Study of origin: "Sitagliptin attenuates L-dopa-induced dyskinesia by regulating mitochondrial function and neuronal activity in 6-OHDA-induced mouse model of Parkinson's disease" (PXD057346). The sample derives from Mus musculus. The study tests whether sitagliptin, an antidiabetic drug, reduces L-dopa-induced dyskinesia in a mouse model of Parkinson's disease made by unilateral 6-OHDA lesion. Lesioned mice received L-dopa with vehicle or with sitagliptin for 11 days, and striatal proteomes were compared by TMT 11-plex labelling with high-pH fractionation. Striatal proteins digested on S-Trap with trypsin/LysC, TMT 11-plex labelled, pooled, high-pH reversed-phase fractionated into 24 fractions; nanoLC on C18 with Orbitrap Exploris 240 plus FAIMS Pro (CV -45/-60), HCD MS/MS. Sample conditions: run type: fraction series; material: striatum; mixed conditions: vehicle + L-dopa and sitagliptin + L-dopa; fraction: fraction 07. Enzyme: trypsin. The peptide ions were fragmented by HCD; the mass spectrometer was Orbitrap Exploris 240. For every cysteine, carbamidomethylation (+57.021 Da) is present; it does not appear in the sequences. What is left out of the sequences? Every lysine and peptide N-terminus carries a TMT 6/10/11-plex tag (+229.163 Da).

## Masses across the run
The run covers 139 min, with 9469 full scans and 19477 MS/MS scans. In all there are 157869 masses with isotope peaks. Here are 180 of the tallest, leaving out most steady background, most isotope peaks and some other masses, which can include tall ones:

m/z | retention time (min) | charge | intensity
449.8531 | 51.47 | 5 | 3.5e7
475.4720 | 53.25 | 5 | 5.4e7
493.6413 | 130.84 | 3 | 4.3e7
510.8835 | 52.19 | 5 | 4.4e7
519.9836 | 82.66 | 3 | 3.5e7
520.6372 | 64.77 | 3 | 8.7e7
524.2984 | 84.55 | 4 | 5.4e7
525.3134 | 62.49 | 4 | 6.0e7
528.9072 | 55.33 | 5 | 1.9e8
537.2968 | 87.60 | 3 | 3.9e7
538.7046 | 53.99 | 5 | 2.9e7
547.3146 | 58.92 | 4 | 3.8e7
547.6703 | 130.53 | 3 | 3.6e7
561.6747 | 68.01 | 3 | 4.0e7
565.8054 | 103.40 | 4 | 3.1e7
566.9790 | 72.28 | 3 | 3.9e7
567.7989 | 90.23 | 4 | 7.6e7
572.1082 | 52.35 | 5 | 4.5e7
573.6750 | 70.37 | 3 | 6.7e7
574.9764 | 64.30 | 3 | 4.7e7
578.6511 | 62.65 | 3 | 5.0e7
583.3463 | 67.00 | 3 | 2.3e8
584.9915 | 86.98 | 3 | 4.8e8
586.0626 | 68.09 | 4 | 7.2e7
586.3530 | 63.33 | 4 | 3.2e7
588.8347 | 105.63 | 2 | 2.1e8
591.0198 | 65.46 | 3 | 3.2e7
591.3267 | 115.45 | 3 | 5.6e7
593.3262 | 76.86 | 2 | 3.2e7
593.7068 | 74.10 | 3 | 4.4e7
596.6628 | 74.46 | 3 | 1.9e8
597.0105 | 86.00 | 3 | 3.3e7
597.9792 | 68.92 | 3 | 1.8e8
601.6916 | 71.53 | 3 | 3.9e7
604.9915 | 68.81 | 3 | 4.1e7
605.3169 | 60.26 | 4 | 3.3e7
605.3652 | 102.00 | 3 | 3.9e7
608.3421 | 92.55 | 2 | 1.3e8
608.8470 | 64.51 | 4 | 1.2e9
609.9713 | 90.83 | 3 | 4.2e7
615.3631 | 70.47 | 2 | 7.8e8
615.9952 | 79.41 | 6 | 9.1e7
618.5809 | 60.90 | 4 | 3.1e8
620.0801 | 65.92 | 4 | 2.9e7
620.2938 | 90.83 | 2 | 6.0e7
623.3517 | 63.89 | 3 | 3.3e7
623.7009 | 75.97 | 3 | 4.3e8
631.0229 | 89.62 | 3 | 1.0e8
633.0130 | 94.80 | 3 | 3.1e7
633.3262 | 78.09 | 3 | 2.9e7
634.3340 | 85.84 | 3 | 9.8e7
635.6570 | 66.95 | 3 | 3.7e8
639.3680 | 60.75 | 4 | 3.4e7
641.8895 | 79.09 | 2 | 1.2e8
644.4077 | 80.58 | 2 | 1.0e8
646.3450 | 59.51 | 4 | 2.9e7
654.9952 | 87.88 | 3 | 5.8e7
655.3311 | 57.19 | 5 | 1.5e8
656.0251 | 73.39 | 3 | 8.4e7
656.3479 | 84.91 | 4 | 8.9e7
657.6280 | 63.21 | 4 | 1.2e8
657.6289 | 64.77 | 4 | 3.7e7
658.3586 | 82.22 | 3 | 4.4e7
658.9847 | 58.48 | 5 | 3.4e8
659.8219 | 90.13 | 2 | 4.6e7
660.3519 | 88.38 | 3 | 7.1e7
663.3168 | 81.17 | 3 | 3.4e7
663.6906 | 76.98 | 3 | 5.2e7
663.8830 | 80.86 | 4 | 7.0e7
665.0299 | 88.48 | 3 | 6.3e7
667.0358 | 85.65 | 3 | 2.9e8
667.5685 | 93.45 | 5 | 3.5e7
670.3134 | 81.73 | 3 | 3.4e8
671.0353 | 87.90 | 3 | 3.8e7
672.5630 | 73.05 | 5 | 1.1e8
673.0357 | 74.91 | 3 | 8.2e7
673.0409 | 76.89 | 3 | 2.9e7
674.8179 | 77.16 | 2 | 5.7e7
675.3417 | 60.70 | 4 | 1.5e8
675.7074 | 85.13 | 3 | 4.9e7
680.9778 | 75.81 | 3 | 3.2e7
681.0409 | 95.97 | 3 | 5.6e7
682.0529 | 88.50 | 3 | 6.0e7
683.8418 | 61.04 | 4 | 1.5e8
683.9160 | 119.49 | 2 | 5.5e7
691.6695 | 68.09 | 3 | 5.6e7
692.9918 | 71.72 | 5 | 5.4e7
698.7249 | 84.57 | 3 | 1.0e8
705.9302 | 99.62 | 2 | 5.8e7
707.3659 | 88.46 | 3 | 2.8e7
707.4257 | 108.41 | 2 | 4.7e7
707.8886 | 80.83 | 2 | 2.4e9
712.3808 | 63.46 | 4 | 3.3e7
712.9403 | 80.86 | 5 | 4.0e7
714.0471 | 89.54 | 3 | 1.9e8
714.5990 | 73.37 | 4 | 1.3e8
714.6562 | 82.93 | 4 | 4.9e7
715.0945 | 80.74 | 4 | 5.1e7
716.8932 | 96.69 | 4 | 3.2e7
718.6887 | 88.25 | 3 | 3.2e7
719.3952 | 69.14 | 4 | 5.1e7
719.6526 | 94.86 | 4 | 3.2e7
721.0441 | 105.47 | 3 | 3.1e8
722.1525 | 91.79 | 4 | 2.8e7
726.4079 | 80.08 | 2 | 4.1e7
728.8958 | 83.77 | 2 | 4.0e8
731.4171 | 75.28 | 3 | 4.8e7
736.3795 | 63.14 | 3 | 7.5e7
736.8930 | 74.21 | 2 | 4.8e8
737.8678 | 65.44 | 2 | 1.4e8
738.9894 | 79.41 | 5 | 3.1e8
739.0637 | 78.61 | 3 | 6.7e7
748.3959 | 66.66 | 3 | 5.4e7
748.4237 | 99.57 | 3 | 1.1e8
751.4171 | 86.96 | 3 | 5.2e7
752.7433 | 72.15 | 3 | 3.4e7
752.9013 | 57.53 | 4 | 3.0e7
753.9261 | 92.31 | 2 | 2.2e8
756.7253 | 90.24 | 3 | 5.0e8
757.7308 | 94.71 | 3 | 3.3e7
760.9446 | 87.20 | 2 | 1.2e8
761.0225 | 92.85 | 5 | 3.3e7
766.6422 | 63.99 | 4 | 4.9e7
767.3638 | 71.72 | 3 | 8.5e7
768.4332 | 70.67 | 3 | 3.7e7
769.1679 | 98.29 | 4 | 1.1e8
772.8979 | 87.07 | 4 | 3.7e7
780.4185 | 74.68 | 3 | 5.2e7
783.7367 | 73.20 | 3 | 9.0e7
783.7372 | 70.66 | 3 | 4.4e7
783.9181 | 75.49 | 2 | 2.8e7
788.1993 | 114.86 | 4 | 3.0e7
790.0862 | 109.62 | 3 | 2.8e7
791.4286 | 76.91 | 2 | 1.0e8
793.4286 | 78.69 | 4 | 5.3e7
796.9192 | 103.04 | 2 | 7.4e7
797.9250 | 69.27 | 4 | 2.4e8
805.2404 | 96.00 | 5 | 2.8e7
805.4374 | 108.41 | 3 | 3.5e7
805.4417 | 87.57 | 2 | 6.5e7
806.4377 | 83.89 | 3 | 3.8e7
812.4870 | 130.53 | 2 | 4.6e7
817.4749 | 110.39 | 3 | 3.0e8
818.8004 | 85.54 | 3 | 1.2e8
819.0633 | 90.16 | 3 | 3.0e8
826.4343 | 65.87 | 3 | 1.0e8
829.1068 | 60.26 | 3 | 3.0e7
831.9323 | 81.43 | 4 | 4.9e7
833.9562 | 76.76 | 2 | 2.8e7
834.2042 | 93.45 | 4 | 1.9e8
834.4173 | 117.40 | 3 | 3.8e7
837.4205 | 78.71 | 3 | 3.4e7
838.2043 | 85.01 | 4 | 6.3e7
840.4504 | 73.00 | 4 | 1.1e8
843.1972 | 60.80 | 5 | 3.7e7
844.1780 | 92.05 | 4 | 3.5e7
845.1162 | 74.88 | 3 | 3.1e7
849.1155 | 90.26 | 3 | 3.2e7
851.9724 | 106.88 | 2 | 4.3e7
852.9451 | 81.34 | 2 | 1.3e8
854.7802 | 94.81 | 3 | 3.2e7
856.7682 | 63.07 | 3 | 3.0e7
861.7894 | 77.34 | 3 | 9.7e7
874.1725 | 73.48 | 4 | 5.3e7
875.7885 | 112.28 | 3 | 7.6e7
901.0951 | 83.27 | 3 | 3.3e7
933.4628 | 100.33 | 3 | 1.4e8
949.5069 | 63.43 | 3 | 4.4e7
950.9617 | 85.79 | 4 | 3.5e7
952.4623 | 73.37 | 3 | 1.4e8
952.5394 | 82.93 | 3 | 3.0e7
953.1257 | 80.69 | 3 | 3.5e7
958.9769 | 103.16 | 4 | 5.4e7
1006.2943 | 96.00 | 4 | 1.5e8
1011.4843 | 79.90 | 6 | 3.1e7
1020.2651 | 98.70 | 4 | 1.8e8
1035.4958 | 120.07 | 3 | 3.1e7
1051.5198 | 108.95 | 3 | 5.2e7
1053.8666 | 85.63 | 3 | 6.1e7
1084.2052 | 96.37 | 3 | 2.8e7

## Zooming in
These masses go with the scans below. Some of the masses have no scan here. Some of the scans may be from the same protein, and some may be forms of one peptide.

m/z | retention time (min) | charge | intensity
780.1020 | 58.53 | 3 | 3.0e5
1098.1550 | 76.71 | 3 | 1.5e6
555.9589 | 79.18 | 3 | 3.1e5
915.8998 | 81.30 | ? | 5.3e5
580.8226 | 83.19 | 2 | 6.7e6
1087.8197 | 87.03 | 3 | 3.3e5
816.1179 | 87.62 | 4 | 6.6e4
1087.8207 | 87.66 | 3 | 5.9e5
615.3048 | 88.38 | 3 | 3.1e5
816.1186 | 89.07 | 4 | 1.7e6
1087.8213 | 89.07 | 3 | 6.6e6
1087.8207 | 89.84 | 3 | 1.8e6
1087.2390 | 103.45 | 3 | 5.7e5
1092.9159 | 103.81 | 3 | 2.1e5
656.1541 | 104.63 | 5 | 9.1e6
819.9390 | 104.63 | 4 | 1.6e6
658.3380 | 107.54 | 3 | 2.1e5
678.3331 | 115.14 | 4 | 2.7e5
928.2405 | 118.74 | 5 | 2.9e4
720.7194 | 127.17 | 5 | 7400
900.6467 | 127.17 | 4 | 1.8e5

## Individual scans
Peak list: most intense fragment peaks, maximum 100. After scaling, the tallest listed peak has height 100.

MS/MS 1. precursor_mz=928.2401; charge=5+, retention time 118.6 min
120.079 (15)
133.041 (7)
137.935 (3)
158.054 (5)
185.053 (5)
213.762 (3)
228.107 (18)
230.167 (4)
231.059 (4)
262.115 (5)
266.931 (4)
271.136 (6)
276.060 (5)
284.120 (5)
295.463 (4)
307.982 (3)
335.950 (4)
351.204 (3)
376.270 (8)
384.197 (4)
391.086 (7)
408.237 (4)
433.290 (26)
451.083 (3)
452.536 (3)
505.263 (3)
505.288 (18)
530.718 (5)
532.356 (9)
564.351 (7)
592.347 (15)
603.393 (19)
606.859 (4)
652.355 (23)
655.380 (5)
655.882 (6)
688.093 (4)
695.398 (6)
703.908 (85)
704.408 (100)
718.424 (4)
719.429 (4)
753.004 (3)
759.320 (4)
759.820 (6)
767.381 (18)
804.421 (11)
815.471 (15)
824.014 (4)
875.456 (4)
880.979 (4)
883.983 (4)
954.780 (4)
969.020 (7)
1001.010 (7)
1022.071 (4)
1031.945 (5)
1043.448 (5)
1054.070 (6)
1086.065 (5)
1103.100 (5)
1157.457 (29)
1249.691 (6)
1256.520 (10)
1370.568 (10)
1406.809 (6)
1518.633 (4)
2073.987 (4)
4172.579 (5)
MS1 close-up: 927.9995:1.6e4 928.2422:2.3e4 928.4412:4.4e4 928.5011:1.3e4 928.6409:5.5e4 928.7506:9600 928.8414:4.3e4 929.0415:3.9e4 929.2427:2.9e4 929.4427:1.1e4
Proposed sequence: GFAFDCDDVNFTTDNLCFVGLMSM(ox)IDPPRAAVPDAVGK (0.45); or GFAFDCDDVNFTTDNLCFVGLM(ox)SMIDPPRAAVPDAVGK (0.40)
Ion assignments under the best match: [(376.270, "y1"), (433.290, "y2"), (532.356, "y3"), (603.393, "y4"), (718.424, "y5"), (815.471, "y6"), (408.237, "y6^2+"), (606.859, "y10^2+"), (655.380, "y11^2+"), (1406.809, "y12"), (703.908, "y12^2+"), (505.288, "b3"), (652.355, "b4"), (767.381, "b5"), (1157.457, "b8"), (1256.520, "b9"), (1370.568, "b10"), (695.398, "y12-17^2+"), (231.059, "internal DD"), (262.115, "internal NF"), (276.060, "internal DC"), (284.120, "internal PDA"), (391.086, "internal DCD"), (592.347, "internal PPRAAV"), (120.079, "imm. F"), (133.041, "imm. C(cam)"), (230.167, "whole tag"), (655.882, "y11^2+ M+1"), (704.408, "y12^2+ M+1")]

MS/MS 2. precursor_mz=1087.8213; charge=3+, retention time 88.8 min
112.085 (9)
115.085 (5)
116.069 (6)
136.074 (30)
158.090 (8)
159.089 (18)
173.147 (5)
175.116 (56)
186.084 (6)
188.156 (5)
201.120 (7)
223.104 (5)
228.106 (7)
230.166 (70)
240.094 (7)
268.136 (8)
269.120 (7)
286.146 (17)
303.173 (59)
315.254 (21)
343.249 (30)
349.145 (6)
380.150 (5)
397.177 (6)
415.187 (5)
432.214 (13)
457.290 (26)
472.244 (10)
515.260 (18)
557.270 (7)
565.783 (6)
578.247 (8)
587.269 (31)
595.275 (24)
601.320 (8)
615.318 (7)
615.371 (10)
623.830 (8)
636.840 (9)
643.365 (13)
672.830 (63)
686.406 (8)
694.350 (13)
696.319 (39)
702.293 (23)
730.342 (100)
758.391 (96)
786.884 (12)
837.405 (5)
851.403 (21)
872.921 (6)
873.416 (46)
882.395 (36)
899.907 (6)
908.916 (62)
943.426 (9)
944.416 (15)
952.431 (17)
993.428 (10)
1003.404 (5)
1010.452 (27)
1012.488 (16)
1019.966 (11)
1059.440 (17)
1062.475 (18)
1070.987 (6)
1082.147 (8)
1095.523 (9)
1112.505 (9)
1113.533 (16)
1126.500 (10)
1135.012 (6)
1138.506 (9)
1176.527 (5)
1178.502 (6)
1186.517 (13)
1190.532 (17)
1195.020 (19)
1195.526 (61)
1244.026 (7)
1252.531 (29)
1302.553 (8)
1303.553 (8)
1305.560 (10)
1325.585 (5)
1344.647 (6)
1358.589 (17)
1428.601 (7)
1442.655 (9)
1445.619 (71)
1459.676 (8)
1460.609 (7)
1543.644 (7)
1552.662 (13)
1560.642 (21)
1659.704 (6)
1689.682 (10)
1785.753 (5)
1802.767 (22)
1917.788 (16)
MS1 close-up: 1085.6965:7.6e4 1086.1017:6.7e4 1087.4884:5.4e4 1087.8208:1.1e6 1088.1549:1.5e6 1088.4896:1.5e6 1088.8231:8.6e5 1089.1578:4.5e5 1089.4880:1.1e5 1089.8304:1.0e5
Proposed sequence: LNWDDRTVN(deam)DLEDSYGQQWTYEQR (0.99)
Ion assignments: [(175.116, "y1"), (303.173, "y2"), (432.214, "y3"), (595.275, "y4"), (696.319, "y5"), (882.395, "y6"), (1010.452, "y7"), (1138.506, "y8"), (1195.526, "y9"), (1358.589, "y10"), (1445.619, "y11"), (1560.642, "y12"), (1689.682, "y13"), (1802.767, "y14"), (1917.788, "y15"), (1195.020, "y19^2+"), (1252.531, "y20^2+"), (343.249, "b1"), (457.290, "b2"), (643.365, "b3"), (758.391, "b4"), (873.416, "b5"), (515.260, "b6^2+"), (565.783, "b7^2+"), (615.318, "b8^2+"), (1344.647, "b9"), (672.830, "b9^2+"), (1459.676, "b10"), (730.342, "b10^2+"), (786.884, "b11^2+"), (851.403, "b12^2+"), (908.916, "b13^2+"), (952.431, "b14^2+"), (1062.475, "b16^2+"), (1126.500, "b17^2+"), (1190.532, "b18^2+"), (158.090, "y1-17"), (286.146, "y2-17"), (415.187, "y3-17"), (578.247, "y4-17"), (993.428, "y7-17"), (1178.502, "y9-17"), (1428.601, "y11-17"), (1785.753, "y14-17"), (1244.026, "y20-17^2+"), (1012.488, "b6-17"), (1113.533, "b7-17"), (557.270, "b7-17^2+"), (1442.655, "b10-17"), (899.907, "b13-18^2+"), (943.426, "b14-18^2+"), (1325.585, "b20-17^2+"), (315.254, "a1"), (615.371, "a3"), (1082.147, "precursor-17^3+"), (186.084, "internal GQ"), (201.120, "internal TV"), (349.145, "internal YGQ"), (472.244, "internal DRTV"), (112.085, "imm. R-17"), (136.074, "imm. Y"), (159.089, "imm. W"), (230.166, "whole tag")]

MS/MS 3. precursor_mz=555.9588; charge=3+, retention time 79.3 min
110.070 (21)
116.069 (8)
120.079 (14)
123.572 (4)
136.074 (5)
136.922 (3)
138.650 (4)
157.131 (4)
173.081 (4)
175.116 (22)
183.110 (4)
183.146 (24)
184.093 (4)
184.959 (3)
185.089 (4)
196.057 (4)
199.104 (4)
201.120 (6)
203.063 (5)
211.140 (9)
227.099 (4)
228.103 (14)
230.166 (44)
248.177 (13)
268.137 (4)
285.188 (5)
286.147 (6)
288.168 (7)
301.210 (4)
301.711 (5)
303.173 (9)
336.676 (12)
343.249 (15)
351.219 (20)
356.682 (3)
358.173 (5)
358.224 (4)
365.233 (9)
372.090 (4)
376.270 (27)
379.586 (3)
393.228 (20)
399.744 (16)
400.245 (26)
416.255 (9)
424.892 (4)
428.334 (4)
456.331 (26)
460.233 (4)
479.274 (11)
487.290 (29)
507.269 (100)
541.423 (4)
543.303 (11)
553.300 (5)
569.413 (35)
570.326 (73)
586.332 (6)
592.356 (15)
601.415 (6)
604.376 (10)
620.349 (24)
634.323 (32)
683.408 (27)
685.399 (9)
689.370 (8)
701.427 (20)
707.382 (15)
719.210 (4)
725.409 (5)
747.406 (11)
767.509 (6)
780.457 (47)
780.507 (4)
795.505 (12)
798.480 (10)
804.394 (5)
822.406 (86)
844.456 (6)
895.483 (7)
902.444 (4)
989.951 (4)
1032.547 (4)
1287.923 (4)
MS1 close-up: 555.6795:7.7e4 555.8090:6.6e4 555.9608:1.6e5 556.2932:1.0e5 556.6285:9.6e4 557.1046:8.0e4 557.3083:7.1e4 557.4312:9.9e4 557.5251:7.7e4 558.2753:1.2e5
Proposed sequence: YNISDPLM(ox)ALQR (0.99)
Ion assignments: [(175.116, "y1"), (303.173, "y2"), (416.255, "y3"), (487.290, "y4"), (634.323, "y5"), (747.406, "y6"), (844.456, "y7"), (393.228, "b1"), (507.269, "b2"), (620.349, "b3"), (707.382, "b4"), (822.406, "b5"), (1032.547, "b7"), (286.147, "y2-17"), (570.326, "y5-64"), (683.408, "y6-64"), (780.457, "y7-64"), (895.483, "y8-64"), (689.370, "b4-18"), (804.394, "b5-18"), (365.233, "a1"), (479.274, "a2"), (592.356, "a3"), (358.173, "internal PLM(ox)"), (136.074, "imm. Y"), (230.166, "whole tag")]

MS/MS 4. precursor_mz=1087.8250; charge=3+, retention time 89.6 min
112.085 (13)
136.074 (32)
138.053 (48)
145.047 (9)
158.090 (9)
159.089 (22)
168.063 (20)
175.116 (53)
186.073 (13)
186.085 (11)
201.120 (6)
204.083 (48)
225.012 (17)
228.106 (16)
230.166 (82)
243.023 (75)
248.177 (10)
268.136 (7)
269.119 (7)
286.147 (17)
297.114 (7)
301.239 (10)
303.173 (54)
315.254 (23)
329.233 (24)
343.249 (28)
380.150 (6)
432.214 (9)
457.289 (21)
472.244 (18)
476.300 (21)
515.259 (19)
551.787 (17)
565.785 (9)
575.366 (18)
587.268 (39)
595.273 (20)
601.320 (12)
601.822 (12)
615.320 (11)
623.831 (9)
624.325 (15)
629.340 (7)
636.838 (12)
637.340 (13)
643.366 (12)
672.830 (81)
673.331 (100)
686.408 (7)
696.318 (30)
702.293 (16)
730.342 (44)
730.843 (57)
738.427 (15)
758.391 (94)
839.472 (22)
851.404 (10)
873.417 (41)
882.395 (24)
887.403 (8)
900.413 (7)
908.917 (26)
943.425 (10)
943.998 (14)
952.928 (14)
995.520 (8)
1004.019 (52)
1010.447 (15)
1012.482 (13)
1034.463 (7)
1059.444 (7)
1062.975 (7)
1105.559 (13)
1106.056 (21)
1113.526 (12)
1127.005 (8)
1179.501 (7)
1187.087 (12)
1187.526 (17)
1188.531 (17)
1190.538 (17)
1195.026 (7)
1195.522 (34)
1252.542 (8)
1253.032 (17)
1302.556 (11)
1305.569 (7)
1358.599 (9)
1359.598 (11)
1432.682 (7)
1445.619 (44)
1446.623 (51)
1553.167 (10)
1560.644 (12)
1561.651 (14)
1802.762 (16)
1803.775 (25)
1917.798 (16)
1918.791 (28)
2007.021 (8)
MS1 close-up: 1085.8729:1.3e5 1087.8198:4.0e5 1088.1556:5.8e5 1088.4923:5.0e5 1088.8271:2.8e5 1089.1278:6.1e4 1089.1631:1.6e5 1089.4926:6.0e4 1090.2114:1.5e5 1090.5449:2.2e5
The same precursor as scan 2. Recurring here: that scan's y9, y10, y11, y12, y14, y15, y19^2+ and y20^2+.
Proposed sequence: LNWDDRTVN(deam)DLEDSYGQQWTYEQR (0.99)
Ion assignments: [(175.116, "y1"), (303.173, "y2"), (432.214, "y3"), (595.273, "y4"), (696.318, "y5"), (882.395, "y6"), (1010.447, "y7"), (1195.522, "y9"), (1358.599, "y10"), (1445.619, "y11"), (1560.644, "y12"), (1802.762, "y14"), (1917.798, "y15"), (1195.026, "y19^2+"), (1252.542, "y20^2+"), (343.249, "b1"), (457.289, "b2"), (643.366, "b3"), (758.391, "b4"), (873.417, "b5"), (515.259, "b6^2+"), (565.785, "b7^2+"), (615.320, "b8^2+"), (672.830, "b9^2+"), (730.342, "b10^2+"), (851.404, "b12^2+"), (908.917, "b13^2+"), (1190.538, "b18^2+"), (158.090, "y1-17"), (286.147, "y2-17"), (1012.482, "b6-17"), (1113.526, "b7-17"), (943.425, "b14-18^2+"), (315.254, "a1"), (472.244, "internal DRTV"), (112.085, "imm. R-17"), (136.074, "imm. Y"), (159.089, "imm. W"), (230.166, "whole tag"), (673.331, "b9^2+ M+1"), (730.843, "b10^2+ M+1"), (1359.598, "y10 M+1"), (1446.623, "y11 M+1"), (1561.651, "y12 M+1"), (1803.775, "y14 M+1"), (1918.791, "y15 M+1")]

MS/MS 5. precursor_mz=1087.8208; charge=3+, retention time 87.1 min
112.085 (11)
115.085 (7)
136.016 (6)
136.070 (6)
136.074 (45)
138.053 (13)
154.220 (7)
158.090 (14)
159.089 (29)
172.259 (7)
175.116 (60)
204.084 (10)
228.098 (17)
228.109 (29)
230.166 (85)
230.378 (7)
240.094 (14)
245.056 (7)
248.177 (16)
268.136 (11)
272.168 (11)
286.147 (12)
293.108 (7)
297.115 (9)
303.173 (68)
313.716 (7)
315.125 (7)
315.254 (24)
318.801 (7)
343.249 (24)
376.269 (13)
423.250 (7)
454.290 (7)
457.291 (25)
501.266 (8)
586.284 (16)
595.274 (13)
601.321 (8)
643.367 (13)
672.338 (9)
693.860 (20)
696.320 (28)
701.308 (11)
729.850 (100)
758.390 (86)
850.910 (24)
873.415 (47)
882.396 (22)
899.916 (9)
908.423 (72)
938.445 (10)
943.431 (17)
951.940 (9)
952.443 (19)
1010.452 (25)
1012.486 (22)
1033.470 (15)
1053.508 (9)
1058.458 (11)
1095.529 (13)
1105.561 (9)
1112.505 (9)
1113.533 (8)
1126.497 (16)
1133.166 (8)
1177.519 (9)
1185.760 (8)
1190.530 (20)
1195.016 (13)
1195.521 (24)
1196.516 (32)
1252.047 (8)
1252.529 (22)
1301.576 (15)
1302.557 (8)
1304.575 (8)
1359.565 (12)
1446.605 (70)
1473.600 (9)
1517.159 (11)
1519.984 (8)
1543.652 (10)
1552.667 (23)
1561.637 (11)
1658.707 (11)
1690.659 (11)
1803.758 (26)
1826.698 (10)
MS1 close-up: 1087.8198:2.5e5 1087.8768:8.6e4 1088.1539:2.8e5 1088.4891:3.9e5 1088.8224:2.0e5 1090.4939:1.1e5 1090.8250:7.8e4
Same precursor as scan 2, but 2 min earlier. A modification may sit on another residue here, which would move the fragments between the two sites. Recurring here: scan 2's y1, y2, y4, y5, y6, y7, y19^2+ and y20^2+.
Proposed sequence: LNWDDRTVNDLEDSYGQ(deam)QWTYEQR (0.95)
Ion assignments: [(175.116, "y1"), (303.173, "y2"), (595.274, "y4"), (696.320, "y5"), (882.396, "y6"), (1010.452, "y7"), (1196.516, "y9"), (1359.565, "y10"), (1446.605, "y11"), (1561.637, "y12"), (1690.659, "y13"), (1803.758, "y14"), (1195.016, "y19^2+"), (1252.529, "y20^2+"), (343.249, "b1"), (457.291, "b2"), (643.367, "b3"), (758.390, "b4"), (873.415, "b5"), (672.338, "b9^2+"), (729.850, "b10^2+"), (850.910, "b12^2+"), (908.423, "b13^2+"), (951.940, "b14^2+"), (1033.470, "b15^2+"), (1126.497, "b17^2+"), (1190.530, "b18^2+"), (158.090, "y1-17"), (286.147, "y2-17"), (1012.486, "b6-17"), (1113.533, "b7-17"), (899.916, "b13-17^2+"), (943.431, "b14-17^2+"), (315.254, "a1"), (293.108, "internal YE"), (315.125, "internal GQ(deam)Q"), (112.085, "imm. R-17"), (136.074, "imm. Y"), (159.089, "imm. W"), (230.166, "whole tag"), (952.443, "b14^2+ M+1"), (1195.521, "y19^2+ M+1")]

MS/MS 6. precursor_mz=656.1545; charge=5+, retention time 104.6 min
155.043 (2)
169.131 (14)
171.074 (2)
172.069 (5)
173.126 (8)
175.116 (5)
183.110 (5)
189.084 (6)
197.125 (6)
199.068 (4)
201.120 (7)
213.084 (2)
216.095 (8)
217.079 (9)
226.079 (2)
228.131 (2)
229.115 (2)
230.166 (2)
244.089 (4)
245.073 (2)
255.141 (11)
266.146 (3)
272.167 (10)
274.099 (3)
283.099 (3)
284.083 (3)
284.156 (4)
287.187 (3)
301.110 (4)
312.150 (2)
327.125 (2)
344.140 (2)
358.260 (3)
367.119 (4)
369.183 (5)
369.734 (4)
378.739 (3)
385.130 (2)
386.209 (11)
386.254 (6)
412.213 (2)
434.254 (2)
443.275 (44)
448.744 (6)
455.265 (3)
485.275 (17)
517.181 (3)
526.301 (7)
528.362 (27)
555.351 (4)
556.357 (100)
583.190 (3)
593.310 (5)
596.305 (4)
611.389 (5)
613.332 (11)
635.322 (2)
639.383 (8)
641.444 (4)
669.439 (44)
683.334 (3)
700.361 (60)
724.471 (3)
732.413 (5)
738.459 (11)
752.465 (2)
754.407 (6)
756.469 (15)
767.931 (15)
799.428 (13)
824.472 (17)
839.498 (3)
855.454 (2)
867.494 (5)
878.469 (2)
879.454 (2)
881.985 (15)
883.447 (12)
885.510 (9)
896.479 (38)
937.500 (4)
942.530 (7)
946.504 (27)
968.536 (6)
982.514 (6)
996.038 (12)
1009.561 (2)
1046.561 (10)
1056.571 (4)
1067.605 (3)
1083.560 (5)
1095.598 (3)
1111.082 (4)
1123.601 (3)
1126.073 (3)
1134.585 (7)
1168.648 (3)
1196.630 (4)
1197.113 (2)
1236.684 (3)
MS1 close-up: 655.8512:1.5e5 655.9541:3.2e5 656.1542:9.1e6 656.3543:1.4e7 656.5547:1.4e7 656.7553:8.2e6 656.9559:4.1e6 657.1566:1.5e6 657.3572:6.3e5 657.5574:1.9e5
Proposed sequence: GVGIISEGNETVEDIAARLNIPVSQVNPR (0.99)
Ion assignments: [(175.116, "y1"), (272.167, "y2"), (386.209, "y3"), (485.275, "y4"), (613.332, "y5"), (700.361, "y6"), (799.428, "y7"), (896.479, "y8"), (448.744, "y8^2+"), (1009.561, "y9"), (1123.601, "y10"), (1236.684, "y11"), (732.413, "y13^2+"), (767.931, "y14^2+"), (824.472, "y15^2+"), (881.985, "y16^2+"), (946.504, "y17^2+"), (996.038, "y18^2+"), (1046.561, "y19^2+"), (1111.082, "y20^2+"), (287.187, "b1"), (386.254, "b2"), (443.275, "b3"), (556.357, "b4"), (669.439, "b5"), (756.469, "b6"), (885.510, "b7"), (942.530, "b8"), (1056.571, "b9"), (1134.585, "b20^2+"), (255.141, "y2-17"), (369.183, "y3-17"), (596.305, "y5-17"), (683.334, "y6-17"), (878.469, "y8-18"), (879.454, "y8-17"), (937.500, "y17-18^2+"), (738.459, "b6-18"), (867.494, "b7-18"), (1126.073, "b20-17^2+"), (358.260, "a2"), (528.362, "a4"), (641.444, "a5"), (169.131, "internal PV-28"), (172.069, "internal GN"), (173.126, "internal IS-28"), (183.110, "internal IS-18"), (189.084, "internal SE-28"), (197.125, "internal PV"), (199.068, "internal SE-18"), (201.120, "internal IS"), (216.095, "internal SQ"), (217.079, "internal SE"), (226.079, "internal NE-18"), (228.131, "internal LN"), (229.115, "internal VE"), (244.089, "internal NE"), (245.073, "internal ED"), (266.146, "internal PVS-18"), (274.099, "internal SEG"), (283.099, "internal EGN-18"), (284.156, "internal PVS"), (301.110, "internal EGN"), (344.140, "internal VED"), (412.213, "internal PVSQ"), (455.265, "internal ARLN"), (230.166, "whole tag")]

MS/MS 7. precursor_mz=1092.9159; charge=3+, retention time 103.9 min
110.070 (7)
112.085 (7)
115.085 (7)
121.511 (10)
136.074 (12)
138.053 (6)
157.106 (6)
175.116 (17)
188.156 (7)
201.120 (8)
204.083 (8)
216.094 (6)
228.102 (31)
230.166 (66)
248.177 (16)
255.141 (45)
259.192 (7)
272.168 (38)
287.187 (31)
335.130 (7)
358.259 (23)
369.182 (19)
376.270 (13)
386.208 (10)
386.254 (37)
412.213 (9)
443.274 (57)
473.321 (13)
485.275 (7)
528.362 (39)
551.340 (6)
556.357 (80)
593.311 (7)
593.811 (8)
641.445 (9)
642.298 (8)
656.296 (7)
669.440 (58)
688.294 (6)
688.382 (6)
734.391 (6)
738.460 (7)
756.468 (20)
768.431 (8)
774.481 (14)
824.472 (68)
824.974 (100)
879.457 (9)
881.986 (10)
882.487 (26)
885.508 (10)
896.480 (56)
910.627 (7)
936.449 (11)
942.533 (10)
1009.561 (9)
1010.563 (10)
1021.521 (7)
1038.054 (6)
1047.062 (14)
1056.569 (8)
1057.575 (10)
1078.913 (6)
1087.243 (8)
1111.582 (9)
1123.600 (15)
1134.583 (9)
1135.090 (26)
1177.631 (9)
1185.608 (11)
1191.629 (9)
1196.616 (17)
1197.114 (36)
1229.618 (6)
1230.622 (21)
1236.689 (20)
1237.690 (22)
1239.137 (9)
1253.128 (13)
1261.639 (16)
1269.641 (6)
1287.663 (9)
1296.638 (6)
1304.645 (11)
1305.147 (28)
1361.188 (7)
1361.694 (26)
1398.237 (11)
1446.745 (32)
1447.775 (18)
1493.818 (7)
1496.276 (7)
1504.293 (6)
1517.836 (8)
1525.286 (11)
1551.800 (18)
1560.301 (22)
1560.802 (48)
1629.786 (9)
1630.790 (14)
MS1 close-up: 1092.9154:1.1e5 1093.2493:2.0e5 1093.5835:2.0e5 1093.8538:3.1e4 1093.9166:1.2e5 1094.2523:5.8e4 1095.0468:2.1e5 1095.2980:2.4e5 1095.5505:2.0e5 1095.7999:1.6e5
The same neutral mass as scan 6, at another charge. Recurring here: that scan's y3, y4, y8, y9, y10, y11, y15^2+ and y16^2+.
Proposed sequence: GVGIISEGNETVEDIAARLNIPVSQVNPR (0.99)
Ion assignments: [(175.116, "y1"), (272.168, "y2"), (386.208, "y3"), (485.275, "y4"), (896.480, "y8"), (1009.561, "y9"), (1123.600, "y10"), (1236.689, "y11"), (824.472, "y15^2+"), (881.986, "y16^2+"), (1196.616, "y22^2+"), (1304.645, "y24^2+"), (1361.188, "y25^2+"), (287.187, "b1"), (386.254, "b2"), (443.274, "b3"), (556.357, "b4"), (669.440, "b5"), (756.468, "b6"), (885.508, "b7"), (942.533, "b8"), (1056.569, "b9"), (1185.608, "b10"), (1629.786, "b14"), (1134.583, "b20^2+"), (1551.800, "b28^2+"), (157.106, "y1-18"), (255.141, "y2-17"), (369.182, "y3-17"), (879.457, "y8-17"), (688.382, "y12-17^2+"), (1517.836, "y14-17"), (1038.054, "y19-17^2+"), (738.460, "b6-18"), (1269.641, "b11-17"), (259.192, "a1"), (358.259, "a2"), (528.362, "a4"), (641.445, "a5"), (1087.243, "precursor-17^3+"), (201.120, "internal IS"), (216.094, "internal SQ"), (412.213, "internal PVSQ"), (112.085, "imm. R-17"), (230.166, "whole tag"), (824.974, "y15^2+ M+1"), (1010.563, "y9 M+1"), (1057.575, "b9 M+1"), (1197.114, "y22^2+ M+1"), (1237.690, "y11 M+1"), (1305.147, "y24^2+ M+1"), (1630.790, "b14 M+1")]

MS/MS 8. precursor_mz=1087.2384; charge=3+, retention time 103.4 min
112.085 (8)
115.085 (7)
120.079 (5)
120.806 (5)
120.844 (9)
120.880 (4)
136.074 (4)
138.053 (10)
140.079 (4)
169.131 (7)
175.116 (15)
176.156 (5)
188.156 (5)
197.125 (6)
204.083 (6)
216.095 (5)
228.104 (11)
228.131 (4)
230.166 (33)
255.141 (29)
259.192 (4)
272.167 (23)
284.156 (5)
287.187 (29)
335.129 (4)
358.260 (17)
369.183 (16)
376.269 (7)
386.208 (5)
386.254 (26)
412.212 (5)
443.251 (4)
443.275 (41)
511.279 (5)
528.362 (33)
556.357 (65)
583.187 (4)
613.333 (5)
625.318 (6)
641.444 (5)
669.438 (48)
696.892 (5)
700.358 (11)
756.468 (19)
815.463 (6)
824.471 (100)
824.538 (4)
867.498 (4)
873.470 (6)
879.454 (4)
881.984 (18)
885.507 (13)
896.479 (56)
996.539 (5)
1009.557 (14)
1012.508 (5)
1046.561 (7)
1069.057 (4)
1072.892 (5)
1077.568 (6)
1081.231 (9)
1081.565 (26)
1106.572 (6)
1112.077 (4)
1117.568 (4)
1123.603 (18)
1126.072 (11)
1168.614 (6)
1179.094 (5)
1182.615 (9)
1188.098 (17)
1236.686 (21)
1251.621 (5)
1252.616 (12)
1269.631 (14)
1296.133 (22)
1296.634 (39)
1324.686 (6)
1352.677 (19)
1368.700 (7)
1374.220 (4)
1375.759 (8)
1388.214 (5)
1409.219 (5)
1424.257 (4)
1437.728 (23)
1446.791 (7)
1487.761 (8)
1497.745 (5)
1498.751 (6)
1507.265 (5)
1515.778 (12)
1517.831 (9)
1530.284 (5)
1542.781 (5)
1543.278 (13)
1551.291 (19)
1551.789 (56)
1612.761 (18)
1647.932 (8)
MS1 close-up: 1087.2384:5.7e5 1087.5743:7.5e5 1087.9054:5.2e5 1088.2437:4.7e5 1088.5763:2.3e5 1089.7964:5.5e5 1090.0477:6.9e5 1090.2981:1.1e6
Relative to scan 7, this peptide measures about 17.03 Da lighter. Shared peaks include that scan's y2, y3, y8, y9, y10, y11, y15^2+ and y16^2+. Moved by the same mass, divided by the ion's charge: scan 7's b14 to 1612.761, b20^2+ to 1126.072, y22^2+ to 1188.098, y24^2+ to 1296.133, y25^2+ to 1352.677.
Proposed sequence: GVGIISEGN(-nh3)ETVEDIAARLNIPVSQVNPR (0.70); or other (0.30)
Ion assignments: [(175.116, "y1"), (272.167, "y2"), (386.208, "y3"), (613.333, "y5"), (700.358, "y6"), (896.479, "y8"), (1009.557, "y9"), (1123.603, "y10"), (1236.686, "y11"), (696.892, "y12^2+"), (1647.932, "y15"), (824.471, "y15^2+"), (881.984, "y16^2+"), (1046.561, "y19^2+"), (1188.098, "y22^2+"), (1252.616, "y23^2+"), (1296.133, "y24^2+"), (1352.677, "y25^2+"), (1409.219, "y26^2+"), (1437.728, "y27^2+"), (287.187, "b1"), (386.254, "b2"), (443.275, "b3"), (556.357, "b4"), (669.438, "b5"), (756.468, "b6"), (885.507, "b7"), (1269.631, "b11"), (1368.700, "b12"), (1497.745, "b13"), (1612.761, "b14"), (1012.508, "b18^2+"), (1069.057, "b19^2+"), (1126.072, "b20^2+"), (1182.615, "b21^2+"), (1388.214, "b25^2+"), (255.141, "y2-17"), (369.183, "y3-17"), (879.454, "y8-17"), (1106.572, "y10-17"), (1375.759, "y12-17"), (1446.791, "y13-17"), (1517.831, "y14-17"), (815.463, "y15-18^2+"), (873.470, "y16-17^2+"), (1179.094, "y22-18^2+"), (867.498, "b7-18"), (1251.621, "b11-18"), (1117.568, "b20-17^2+"), (259.192, "a1"), (358.260, "a2"), (528.362, "a4"), (641.444, "a5"), (1081.231, "precursor-18^3+"), (1081.565, "precursor-17^3+"), (169.131, "internal PV-28"), (197.125, "internal PV"), (216.095, "internal SQ"), (228.131, "internal LN"), (284.156, "internal PVS"), (412.212, "internal PVSQ"), (511.279, "internal PVSQV"), (625.318, "internal PVSQVN"), (112.085, "imm. R-17"), (230.166, "whole tag"), (1296.634, "y24^2+ M+1"), (1498.751, "b13 M+1")]

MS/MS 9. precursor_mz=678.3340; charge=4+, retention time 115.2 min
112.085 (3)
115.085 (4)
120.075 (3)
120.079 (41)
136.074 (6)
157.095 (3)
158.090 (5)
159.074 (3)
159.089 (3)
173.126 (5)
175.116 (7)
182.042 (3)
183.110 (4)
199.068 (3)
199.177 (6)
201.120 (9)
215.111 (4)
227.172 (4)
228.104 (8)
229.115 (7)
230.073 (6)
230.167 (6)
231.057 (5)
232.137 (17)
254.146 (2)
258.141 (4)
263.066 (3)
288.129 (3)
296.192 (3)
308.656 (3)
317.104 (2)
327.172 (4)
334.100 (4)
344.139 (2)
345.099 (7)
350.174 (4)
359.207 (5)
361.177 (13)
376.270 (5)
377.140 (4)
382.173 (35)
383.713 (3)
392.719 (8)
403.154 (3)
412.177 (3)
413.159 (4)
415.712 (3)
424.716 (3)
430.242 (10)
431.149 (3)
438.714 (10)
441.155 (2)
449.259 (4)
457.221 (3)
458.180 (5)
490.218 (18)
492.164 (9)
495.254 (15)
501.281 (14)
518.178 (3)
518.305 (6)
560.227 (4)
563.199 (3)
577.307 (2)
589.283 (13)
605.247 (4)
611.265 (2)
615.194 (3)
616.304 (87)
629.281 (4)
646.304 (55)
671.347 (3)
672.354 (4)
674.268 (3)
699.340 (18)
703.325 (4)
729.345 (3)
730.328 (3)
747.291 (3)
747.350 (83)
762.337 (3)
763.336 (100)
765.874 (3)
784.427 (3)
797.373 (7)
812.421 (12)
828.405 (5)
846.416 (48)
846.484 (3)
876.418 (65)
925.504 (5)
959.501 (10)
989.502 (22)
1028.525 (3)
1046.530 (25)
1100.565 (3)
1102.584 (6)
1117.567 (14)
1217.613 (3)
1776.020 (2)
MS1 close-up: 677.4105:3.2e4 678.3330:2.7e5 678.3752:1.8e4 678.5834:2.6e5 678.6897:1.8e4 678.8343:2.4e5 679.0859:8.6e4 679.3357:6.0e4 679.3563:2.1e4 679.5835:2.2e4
Proposed sequence: Q(deam)AADM(ox)ILLDDNFASIVTGVEEGR (0.99)
Ion assignments: [(175.116, "y1"), (232.137, "y2"), (361.177, "y3"), (490.218, "y4"), (589.283, "y5"), (646.304, "y6"), (747.350, "y7"), (846.416, "y8"), (959.501, "y9"), (1046.530, "y10"), (1117.567, "y11"), (359.207, "b1"), (430.242, "b2"), (501.281, "b3"), (616.304, "b4"), (763.336, "b5"), (876.418, "b6"), (989.502, "b7"), (1102.584, "b8"), (1217.613, "b9"), (158.090, "y1-17"), (215.111, "y2-17"), (629.281, "y6-17"), (729.345, "y7-18"), (730.328, "y7-17"), (828.405, "y8-18"), (1028.525, "y10-18"), (699.340, "b5-64"), (812.421, "b6-64"), (925.504, "b7-64"), (157.095, "internal GV"), (159.074, "internal AS"), (173.126, "internal SI-28"), (183.110, "internal SI-18"), (199.177, "internal IL-28"), (201.120, "internal SI"), (227.172, "internal IL"), (229.115, "internal LD"), (230.073, "internal DN"), (231.057, "internal DD"), (258.141, "internal VTG"), (263.066, "internal DM(ox)"), (334.100, "internal ADM(ox)"), (344.139, "internal LDD"), (345.099, "internal DDN"), (377.140, "internal DNF"), (457.221, "internal LLDD"), (458.180, "internal LDDN"), (492.164, "internal DDNF"), (112.085, "imm. R-17"), (120.079, "imm. F"), (230.167, "whole tag")]

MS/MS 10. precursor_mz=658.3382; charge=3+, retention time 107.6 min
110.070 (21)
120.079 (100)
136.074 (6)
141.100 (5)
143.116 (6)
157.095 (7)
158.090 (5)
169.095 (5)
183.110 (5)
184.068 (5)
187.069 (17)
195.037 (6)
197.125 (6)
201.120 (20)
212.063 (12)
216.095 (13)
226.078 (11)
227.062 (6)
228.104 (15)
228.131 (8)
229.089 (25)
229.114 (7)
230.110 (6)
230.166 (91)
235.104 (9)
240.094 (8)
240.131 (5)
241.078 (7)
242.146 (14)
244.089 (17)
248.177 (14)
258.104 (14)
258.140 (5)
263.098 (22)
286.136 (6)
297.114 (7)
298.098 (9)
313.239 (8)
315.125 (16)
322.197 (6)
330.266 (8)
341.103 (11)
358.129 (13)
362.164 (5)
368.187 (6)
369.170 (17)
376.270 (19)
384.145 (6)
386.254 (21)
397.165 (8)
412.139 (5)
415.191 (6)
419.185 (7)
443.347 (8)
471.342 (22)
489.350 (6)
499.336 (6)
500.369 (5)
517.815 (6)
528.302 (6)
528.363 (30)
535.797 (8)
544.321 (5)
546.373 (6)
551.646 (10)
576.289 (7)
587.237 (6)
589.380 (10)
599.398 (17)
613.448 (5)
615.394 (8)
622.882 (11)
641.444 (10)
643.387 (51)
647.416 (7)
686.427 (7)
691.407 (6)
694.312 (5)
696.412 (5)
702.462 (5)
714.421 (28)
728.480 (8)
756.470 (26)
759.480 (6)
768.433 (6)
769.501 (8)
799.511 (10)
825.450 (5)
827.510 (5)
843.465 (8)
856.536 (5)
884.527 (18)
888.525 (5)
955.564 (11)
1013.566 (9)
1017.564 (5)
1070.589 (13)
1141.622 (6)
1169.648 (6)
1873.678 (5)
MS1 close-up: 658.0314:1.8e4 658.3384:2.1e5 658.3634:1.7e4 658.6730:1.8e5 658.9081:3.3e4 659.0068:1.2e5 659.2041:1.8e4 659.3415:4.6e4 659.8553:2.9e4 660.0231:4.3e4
Proposed sequence: not identified

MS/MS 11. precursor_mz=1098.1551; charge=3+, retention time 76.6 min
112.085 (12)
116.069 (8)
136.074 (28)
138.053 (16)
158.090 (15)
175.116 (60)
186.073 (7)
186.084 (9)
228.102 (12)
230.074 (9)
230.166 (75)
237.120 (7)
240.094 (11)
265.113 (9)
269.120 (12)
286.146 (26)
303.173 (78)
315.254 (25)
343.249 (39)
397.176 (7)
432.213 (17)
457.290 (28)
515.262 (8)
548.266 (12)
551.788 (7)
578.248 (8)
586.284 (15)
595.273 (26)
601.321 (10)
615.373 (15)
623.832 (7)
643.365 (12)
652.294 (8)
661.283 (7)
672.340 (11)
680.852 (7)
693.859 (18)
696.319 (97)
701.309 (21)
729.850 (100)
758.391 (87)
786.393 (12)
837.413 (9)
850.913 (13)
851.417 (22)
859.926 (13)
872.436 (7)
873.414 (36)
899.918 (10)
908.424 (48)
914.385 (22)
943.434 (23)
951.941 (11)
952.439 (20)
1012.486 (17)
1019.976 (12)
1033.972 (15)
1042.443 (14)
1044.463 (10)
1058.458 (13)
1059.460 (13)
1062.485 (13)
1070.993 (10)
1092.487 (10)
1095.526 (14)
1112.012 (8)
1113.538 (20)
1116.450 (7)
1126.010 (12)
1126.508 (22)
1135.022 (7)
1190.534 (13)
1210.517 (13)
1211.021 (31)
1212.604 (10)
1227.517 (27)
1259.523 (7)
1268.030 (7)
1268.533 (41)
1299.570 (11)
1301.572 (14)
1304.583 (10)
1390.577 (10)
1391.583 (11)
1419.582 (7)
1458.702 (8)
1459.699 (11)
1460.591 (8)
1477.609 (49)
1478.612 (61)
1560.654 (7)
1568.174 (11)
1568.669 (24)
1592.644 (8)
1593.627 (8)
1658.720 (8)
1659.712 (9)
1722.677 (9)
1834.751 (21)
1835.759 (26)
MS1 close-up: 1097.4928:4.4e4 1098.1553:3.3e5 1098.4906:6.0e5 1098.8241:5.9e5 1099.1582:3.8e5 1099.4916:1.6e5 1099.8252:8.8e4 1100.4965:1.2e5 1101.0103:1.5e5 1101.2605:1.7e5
Against scan 4, the neutral mass is about 30.99 Da heavier. Recurring here: scan 4's b4, b5, b6^2+, y1, y2, y3, y4 and y5. Moved by the same mass, divided by the ion's charge: scan 4's y19^2+ to 1210.517, y20^2+ to 1268.030.
Proposed sequence: LNWDDRTVNDLEDSYGQQW(diox)TYEQR (0.90)
Ion assignments: [(175.116, "y1"), (303.173, "y2"), (432.213, "y3"), (595.273, "y4"), (696.319, "y5"), (914.385, "y6"), (1042.443, "y7"), (1227.517, "y9"), (1390.577, "y10"), (1477.609, "y11"), (1592.644, "y12"), (1834.751, "y14"), (1210.517, "y19^2+"), (1268.030, "y20^2+"), (343.249, "b1"), (457.290, "b2"), (643.365, "b3"), (758.391, "b4"), (873.414, "b5"), (515.262, "b6^2+"), (672.340, "b9^2+"), (1458.702, "b10"), (729.850, "b10^2+"), (786.393, "b11^2+"), (850.913, "b12^2+"), (908.424, "b13^2+"), (951.941, "b14^2+"), (1126.010, "b17^2+"), (158.090, "y1-17"), (286.146, "y2-17"), (578.248, "y4-17"), (1460.591, "y11-17"), (1259.523, "y20-17^2+"), (1012.486, "b6-17"), (1113.538, "b7-17"), (1212.604, "b8-17"), (899.918, "b13-17^2+"), (943.434, "b14-17^2+"), (315.254, "a1"), (615.373, "a3"), (1092.487, "precursor-17^3+"), (186.084, "internal GQ"), (230.074, "internal ND"), (237.120, "internal TY-28"), (265.113, "internal TY"), (112.085, "imm. R-17"), (136.074, "imm. Y"), (230.166, "whole tag"), (851.417, "b12^2+ M+1"), (952.439, "b14^2+ M+1"), (1126.508, "b17^2+ M+1"), (1211.021, "y19^2+ M+1"), (1391.583, "y10 M+1"), (1459.699, "b10 M+1"), (1478.612, "y11 M+1"), (1835.759, "y14 M+1")]

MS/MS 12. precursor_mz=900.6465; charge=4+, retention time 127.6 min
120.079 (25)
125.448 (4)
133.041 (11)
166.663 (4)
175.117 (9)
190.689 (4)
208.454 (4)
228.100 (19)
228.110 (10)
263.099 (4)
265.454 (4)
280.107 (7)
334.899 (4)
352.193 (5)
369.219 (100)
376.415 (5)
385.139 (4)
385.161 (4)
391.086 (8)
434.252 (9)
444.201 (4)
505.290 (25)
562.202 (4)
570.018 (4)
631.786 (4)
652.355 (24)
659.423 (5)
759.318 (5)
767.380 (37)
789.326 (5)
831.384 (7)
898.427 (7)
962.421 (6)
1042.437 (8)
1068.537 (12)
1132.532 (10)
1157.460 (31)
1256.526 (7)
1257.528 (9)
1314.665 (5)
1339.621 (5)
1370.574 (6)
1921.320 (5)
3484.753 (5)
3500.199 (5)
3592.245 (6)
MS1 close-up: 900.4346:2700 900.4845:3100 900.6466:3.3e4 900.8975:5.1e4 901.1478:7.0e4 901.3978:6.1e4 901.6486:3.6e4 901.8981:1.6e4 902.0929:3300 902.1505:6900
Proposed sequence: GFAFDCDDVNFTTDNLCFVGLMSM(ox)IDPPR (0.85); or GFAFDCDDVNFTTDNLCFVGLM(ox)SMIDPPR (0.05)
Ion assignments under the best match: [(175.117, "y1"), (369.219, "y3"), (831.384, "y7"), (962.421, "y8"), (1132.532, "y10"), (434.252, "b2"), (505.290, "b3"), (652.355, "b4"), (767.380, "b5"), (1042.437, "b7"), (1157.460, "b8"), (1256.526, "b9"), (1370.574, "b10"), (352.193, "y3-17"), (898.427, "y8-64"), (1068.537, "y10-64"), (1314.665, "y12-64"), (263.099, "internal FD"), (391.086, "internal DCD"), (444.201, "internal TDNL"), (120.079, "imm. F"), (133.041, "imm. C(cam)"), (1257.528, "b9 M+1")]

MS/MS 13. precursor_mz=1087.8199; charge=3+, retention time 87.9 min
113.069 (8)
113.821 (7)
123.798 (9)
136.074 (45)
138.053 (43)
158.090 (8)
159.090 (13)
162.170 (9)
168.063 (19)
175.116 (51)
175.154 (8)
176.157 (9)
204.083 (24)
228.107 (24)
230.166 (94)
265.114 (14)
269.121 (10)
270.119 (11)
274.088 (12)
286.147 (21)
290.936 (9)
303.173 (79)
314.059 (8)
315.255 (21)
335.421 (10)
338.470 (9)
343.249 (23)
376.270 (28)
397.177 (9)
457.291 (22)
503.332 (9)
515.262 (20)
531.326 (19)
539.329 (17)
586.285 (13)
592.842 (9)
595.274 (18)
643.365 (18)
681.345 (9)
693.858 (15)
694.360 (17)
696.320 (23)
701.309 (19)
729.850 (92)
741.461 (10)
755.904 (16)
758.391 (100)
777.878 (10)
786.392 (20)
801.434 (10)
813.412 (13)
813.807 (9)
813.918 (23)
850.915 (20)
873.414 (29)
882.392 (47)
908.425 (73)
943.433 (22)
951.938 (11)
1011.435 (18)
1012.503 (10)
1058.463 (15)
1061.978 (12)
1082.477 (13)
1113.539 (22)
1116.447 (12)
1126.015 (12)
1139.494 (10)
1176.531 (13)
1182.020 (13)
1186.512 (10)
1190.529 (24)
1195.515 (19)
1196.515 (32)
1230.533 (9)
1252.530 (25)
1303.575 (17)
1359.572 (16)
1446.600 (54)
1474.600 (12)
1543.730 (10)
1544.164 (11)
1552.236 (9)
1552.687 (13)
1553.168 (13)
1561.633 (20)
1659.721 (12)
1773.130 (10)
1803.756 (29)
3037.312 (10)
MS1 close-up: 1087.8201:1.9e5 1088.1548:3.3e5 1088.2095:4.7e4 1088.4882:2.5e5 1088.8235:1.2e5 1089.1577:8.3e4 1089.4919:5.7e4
The same precursor as scan 5. A modification may sit on another residue here, which would move the fragments between the two sites. Recurring here: that scan's y5, y6, y9, y10, y11, y12, y14 and y20^2+.
Proposed sequence: LNWDDRTVNDLEDSYGQQ(deam)WTYEQR (0.99)
Ion assignments: [(175.116, "y1"), (303.173, "y2"), (595.274, "y4"), (696.320, "y5"), (882.392, "y6"), (1011.435, "y7"), (1139.494, "y8"), (1196.515, "y9"), (1359.572, "y10"), (1446.600, "y11"), (1561.633, "y12"), (1803.756, "y14"), (1252.530, "y20^2+"), (343.249, "b1"), (457.291, "b2"), (643.365, "b3"), (758.391, "b4"), (873.414, "b5"), (515.262, "b6^2+"), (729.850, "b10^2+"), (786.392, "b11^2+"), (850.915, "b12^2+"), (908.425, "b13^2+"), (951.938, "b14^2+"), (1061.978, "b16^2+"), (1126.015, "b17^2+"), (1190.529, "b18^2+"), (1544.164, "b23^2+"), (158.090, "y1-17"), (286.147, "y2-17"), (1186.512, "y19-17^2+"), (1113.539, "b7-17"), (777.878, "b11-17^2+"), (943.433, "b14-17^2+"), (1182.020, "b18-17^2+"), (315.255, "a1"), (265.114, "internal TY"), (136.074, "imm. Y"), (159.090, "imm. W"), (230.166, "whole tag")]

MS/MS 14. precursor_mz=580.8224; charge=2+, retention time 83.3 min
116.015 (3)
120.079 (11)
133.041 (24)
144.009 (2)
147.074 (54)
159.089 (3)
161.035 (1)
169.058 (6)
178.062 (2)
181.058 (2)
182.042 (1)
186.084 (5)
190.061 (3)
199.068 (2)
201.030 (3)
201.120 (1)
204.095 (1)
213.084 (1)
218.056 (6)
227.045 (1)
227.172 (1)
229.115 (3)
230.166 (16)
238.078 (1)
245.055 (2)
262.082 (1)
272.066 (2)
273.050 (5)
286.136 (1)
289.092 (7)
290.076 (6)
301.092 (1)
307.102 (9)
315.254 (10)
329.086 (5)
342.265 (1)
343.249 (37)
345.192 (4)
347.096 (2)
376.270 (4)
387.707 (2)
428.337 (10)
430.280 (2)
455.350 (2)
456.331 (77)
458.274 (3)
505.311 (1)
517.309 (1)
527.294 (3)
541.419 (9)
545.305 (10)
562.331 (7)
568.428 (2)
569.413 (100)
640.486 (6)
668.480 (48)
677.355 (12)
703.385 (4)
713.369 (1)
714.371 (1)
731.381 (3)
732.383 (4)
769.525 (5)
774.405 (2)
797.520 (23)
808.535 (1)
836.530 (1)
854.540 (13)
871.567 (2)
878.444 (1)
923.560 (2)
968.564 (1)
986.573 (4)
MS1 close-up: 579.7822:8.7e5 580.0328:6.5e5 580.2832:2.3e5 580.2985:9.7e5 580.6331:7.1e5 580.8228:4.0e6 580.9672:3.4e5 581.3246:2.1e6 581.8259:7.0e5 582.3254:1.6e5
Proposed sequence: LIIVEGCQ (0.99)
Ion assignments: [(147.074, "y1"), (307.102, "y2"), (343.249, "b1"), (456.331, "b2"), (569.413, "b3"), (668.480, "b4"), (797.520, "b5"), (854.540, "b6"), (289.092, "y2-18"), (290.076, "y2-17"), (347.096, "y3-17"), (836.530, "b6-18"), (315.254, "a1"), (428.337, "a2"), (541.419, "a3"), (640.486, "a4"), (769.525, "a5"), (190.061, "internal GC-28"), (201.120, "internal VE-28"), (218.056, "internal GC"), (227.172, "internal II"), (229.115, "internal VE"), (286.136, "internal VEG"), (133.041, "imm. C(cam)"), (230.166, "whole tag")]

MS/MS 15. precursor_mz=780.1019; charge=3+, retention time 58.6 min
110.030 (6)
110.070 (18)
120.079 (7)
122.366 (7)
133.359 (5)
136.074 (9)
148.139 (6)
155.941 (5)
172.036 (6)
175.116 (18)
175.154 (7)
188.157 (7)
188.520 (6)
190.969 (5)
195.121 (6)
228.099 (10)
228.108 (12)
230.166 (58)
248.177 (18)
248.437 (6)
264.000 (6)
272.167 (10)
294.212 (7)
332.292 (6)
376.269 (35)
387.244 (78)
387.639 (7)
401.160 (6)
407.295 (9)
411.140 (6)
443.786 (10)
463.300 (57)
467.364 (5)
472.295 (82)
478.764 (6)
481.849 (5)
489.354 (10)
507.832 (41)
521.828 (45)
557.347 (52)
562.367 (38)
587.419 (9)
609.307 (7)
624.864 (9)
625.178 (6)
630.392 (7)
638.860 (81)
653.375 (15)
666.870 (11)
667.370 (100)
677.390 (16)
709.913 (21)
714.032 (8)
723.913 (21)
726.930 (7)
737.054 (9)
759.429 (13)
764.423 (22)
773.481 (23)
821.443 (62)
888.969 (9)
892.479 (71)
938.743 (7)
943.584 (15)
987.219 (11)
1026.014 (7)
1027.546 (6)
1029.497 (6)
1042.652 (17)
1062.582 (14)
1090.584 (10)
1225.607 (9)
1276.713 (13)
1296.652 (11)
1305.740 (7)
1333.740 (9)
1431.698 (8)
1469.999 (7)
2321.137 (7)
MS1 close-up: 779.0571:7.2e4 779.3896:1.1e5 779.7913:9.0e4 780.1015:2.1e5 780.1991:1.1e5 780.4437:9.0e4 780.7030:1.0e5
Proposed sequence: KADIGVAM(diox)GIAGSDVSK (0.90)
Ion assignments: [(376.269, "y1"), (463.300, "y2"), (562.367, "y3"), (677.390, "y4"), (764.423, "y5"), (821.443, "y6"), (892.479, "y7"), (1062.582, "y9"), (1225.607, "y10"), (1296.652, "y11"), (587.419, "b1"), (294.212, "b1^2+"), (773.481, "b3"), (387.244, "b3^2+"), (443.786, "b4^2+"), (943.584, "b5"), (472.295, "b5^2+"), (1042.652, "b6"), (521.828, "b6^2+"), (557.347, "b7^2+"), (1276.713, "b8"), (638.860, "b8^2+"), (1333.740, "b9"), (667.370, "b9^2+"), (723.913, "b10^2+"), (759.429, "b11^2+"), (888.969, "b14^2+"), (1305.740, "a9"), (230.166, "whole tag")]

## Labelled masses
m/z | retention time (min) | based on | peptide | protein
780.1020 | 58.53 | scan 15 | KADIGVAM(diox)GIAGSDVSK | Atp1a3
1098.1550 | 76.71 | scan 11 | LNWDDRTVNDLEDSYGQQW(diox)TYEQR | Atp1a3
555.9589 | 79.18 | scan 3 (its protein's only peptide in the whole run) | YNISDPLM(ox)ALQR | Cttnbp2nl (rests on one peptide)
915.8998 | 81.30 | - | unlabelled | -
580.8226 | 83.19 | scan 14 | LIIVEGCQ | Atp1a3 (or a close relative)
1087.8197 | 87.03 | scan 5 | LNWDDRTVNDLEDSYGQ(deam)QWTYEQR | Atp1a3
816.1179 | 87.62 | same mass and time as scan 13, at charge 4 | LNWDDRTVNDLEDSYGQQ(deam)WTYEQR | Atp1a3
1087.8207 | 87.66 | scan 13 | LNWDDRTVNDLEDSYGQQ(deam)WTYEQR | Atp1a3
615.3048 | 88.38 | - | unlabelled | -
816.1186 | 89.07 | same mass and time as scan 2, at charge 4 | LNWDDRTVN(deam)DLEDSYGQQWTYEQR | Atp1a3
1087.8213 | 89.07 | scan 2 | LNWDDRTVN(deam)DLEDSYGQQWTYEQR | Atp1a3
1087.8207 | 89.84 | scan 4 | LNWDDRTVN(deam)DLEDSYGQQWTYEQR | Atp1a3
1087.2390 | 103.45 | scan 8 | GVGIISEGN(-nh3)ETVEDIAARLNIPVSQVNPR (uncertain) | Atp1a3 (or a close relative), if the peptide is right
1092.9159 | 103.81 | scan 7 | GVGIISEGNETVEDIAARLNIPVSQVNPR | Atp1a3 (or a close relative)
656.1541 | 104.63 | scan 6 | GVGIISEGNETVEDIAARLNIPVSQVNPR | Atp1a3 (or a close relative)
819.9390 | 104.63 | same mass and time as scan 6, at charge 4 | GVGIISEGNETVEDIAARLNIPVSQVNPR | Atp1a3 (or a close relative)
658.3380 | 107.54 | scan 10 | unlabelled | -
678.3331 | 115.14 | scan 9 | Q(deam)AADM(ox)ILLDDNFASIVTGVEEGR | Atp1a3 (or a close relative)
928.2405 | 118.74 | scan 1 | GFAFDCDDVNFTTDNLCFVGLMSM(ox)IDPPRAAVPDAVGK (site uncertain) | Atp1a3
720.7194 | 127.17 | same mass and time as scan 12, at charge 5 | GFAFDCDDVNFTTDNLCFVGLMSM(ox)IDPPR (site uncertain) | Atp1a3
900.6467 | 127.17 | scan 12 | GFAFDCDDVNFTTDNLCFVGLMSM(ox)IDPPR (site uncertain) | Atp1a3

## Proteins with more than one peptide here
- Scans 1, 2, 4, 5, 6, 7, 9, 11, 12, 13, 14 and 15: 7 peptides of Sodium/potassium-transporting ATPase subunit alpha-3 (Atp1a3, Q6PIC6). These scans cover residues 558-595, 620-648, 689-696, 717-756 and 878-901 of its 1013 residues. 3 of the peptides could also come from a close relative. Scan 8 may belong here too.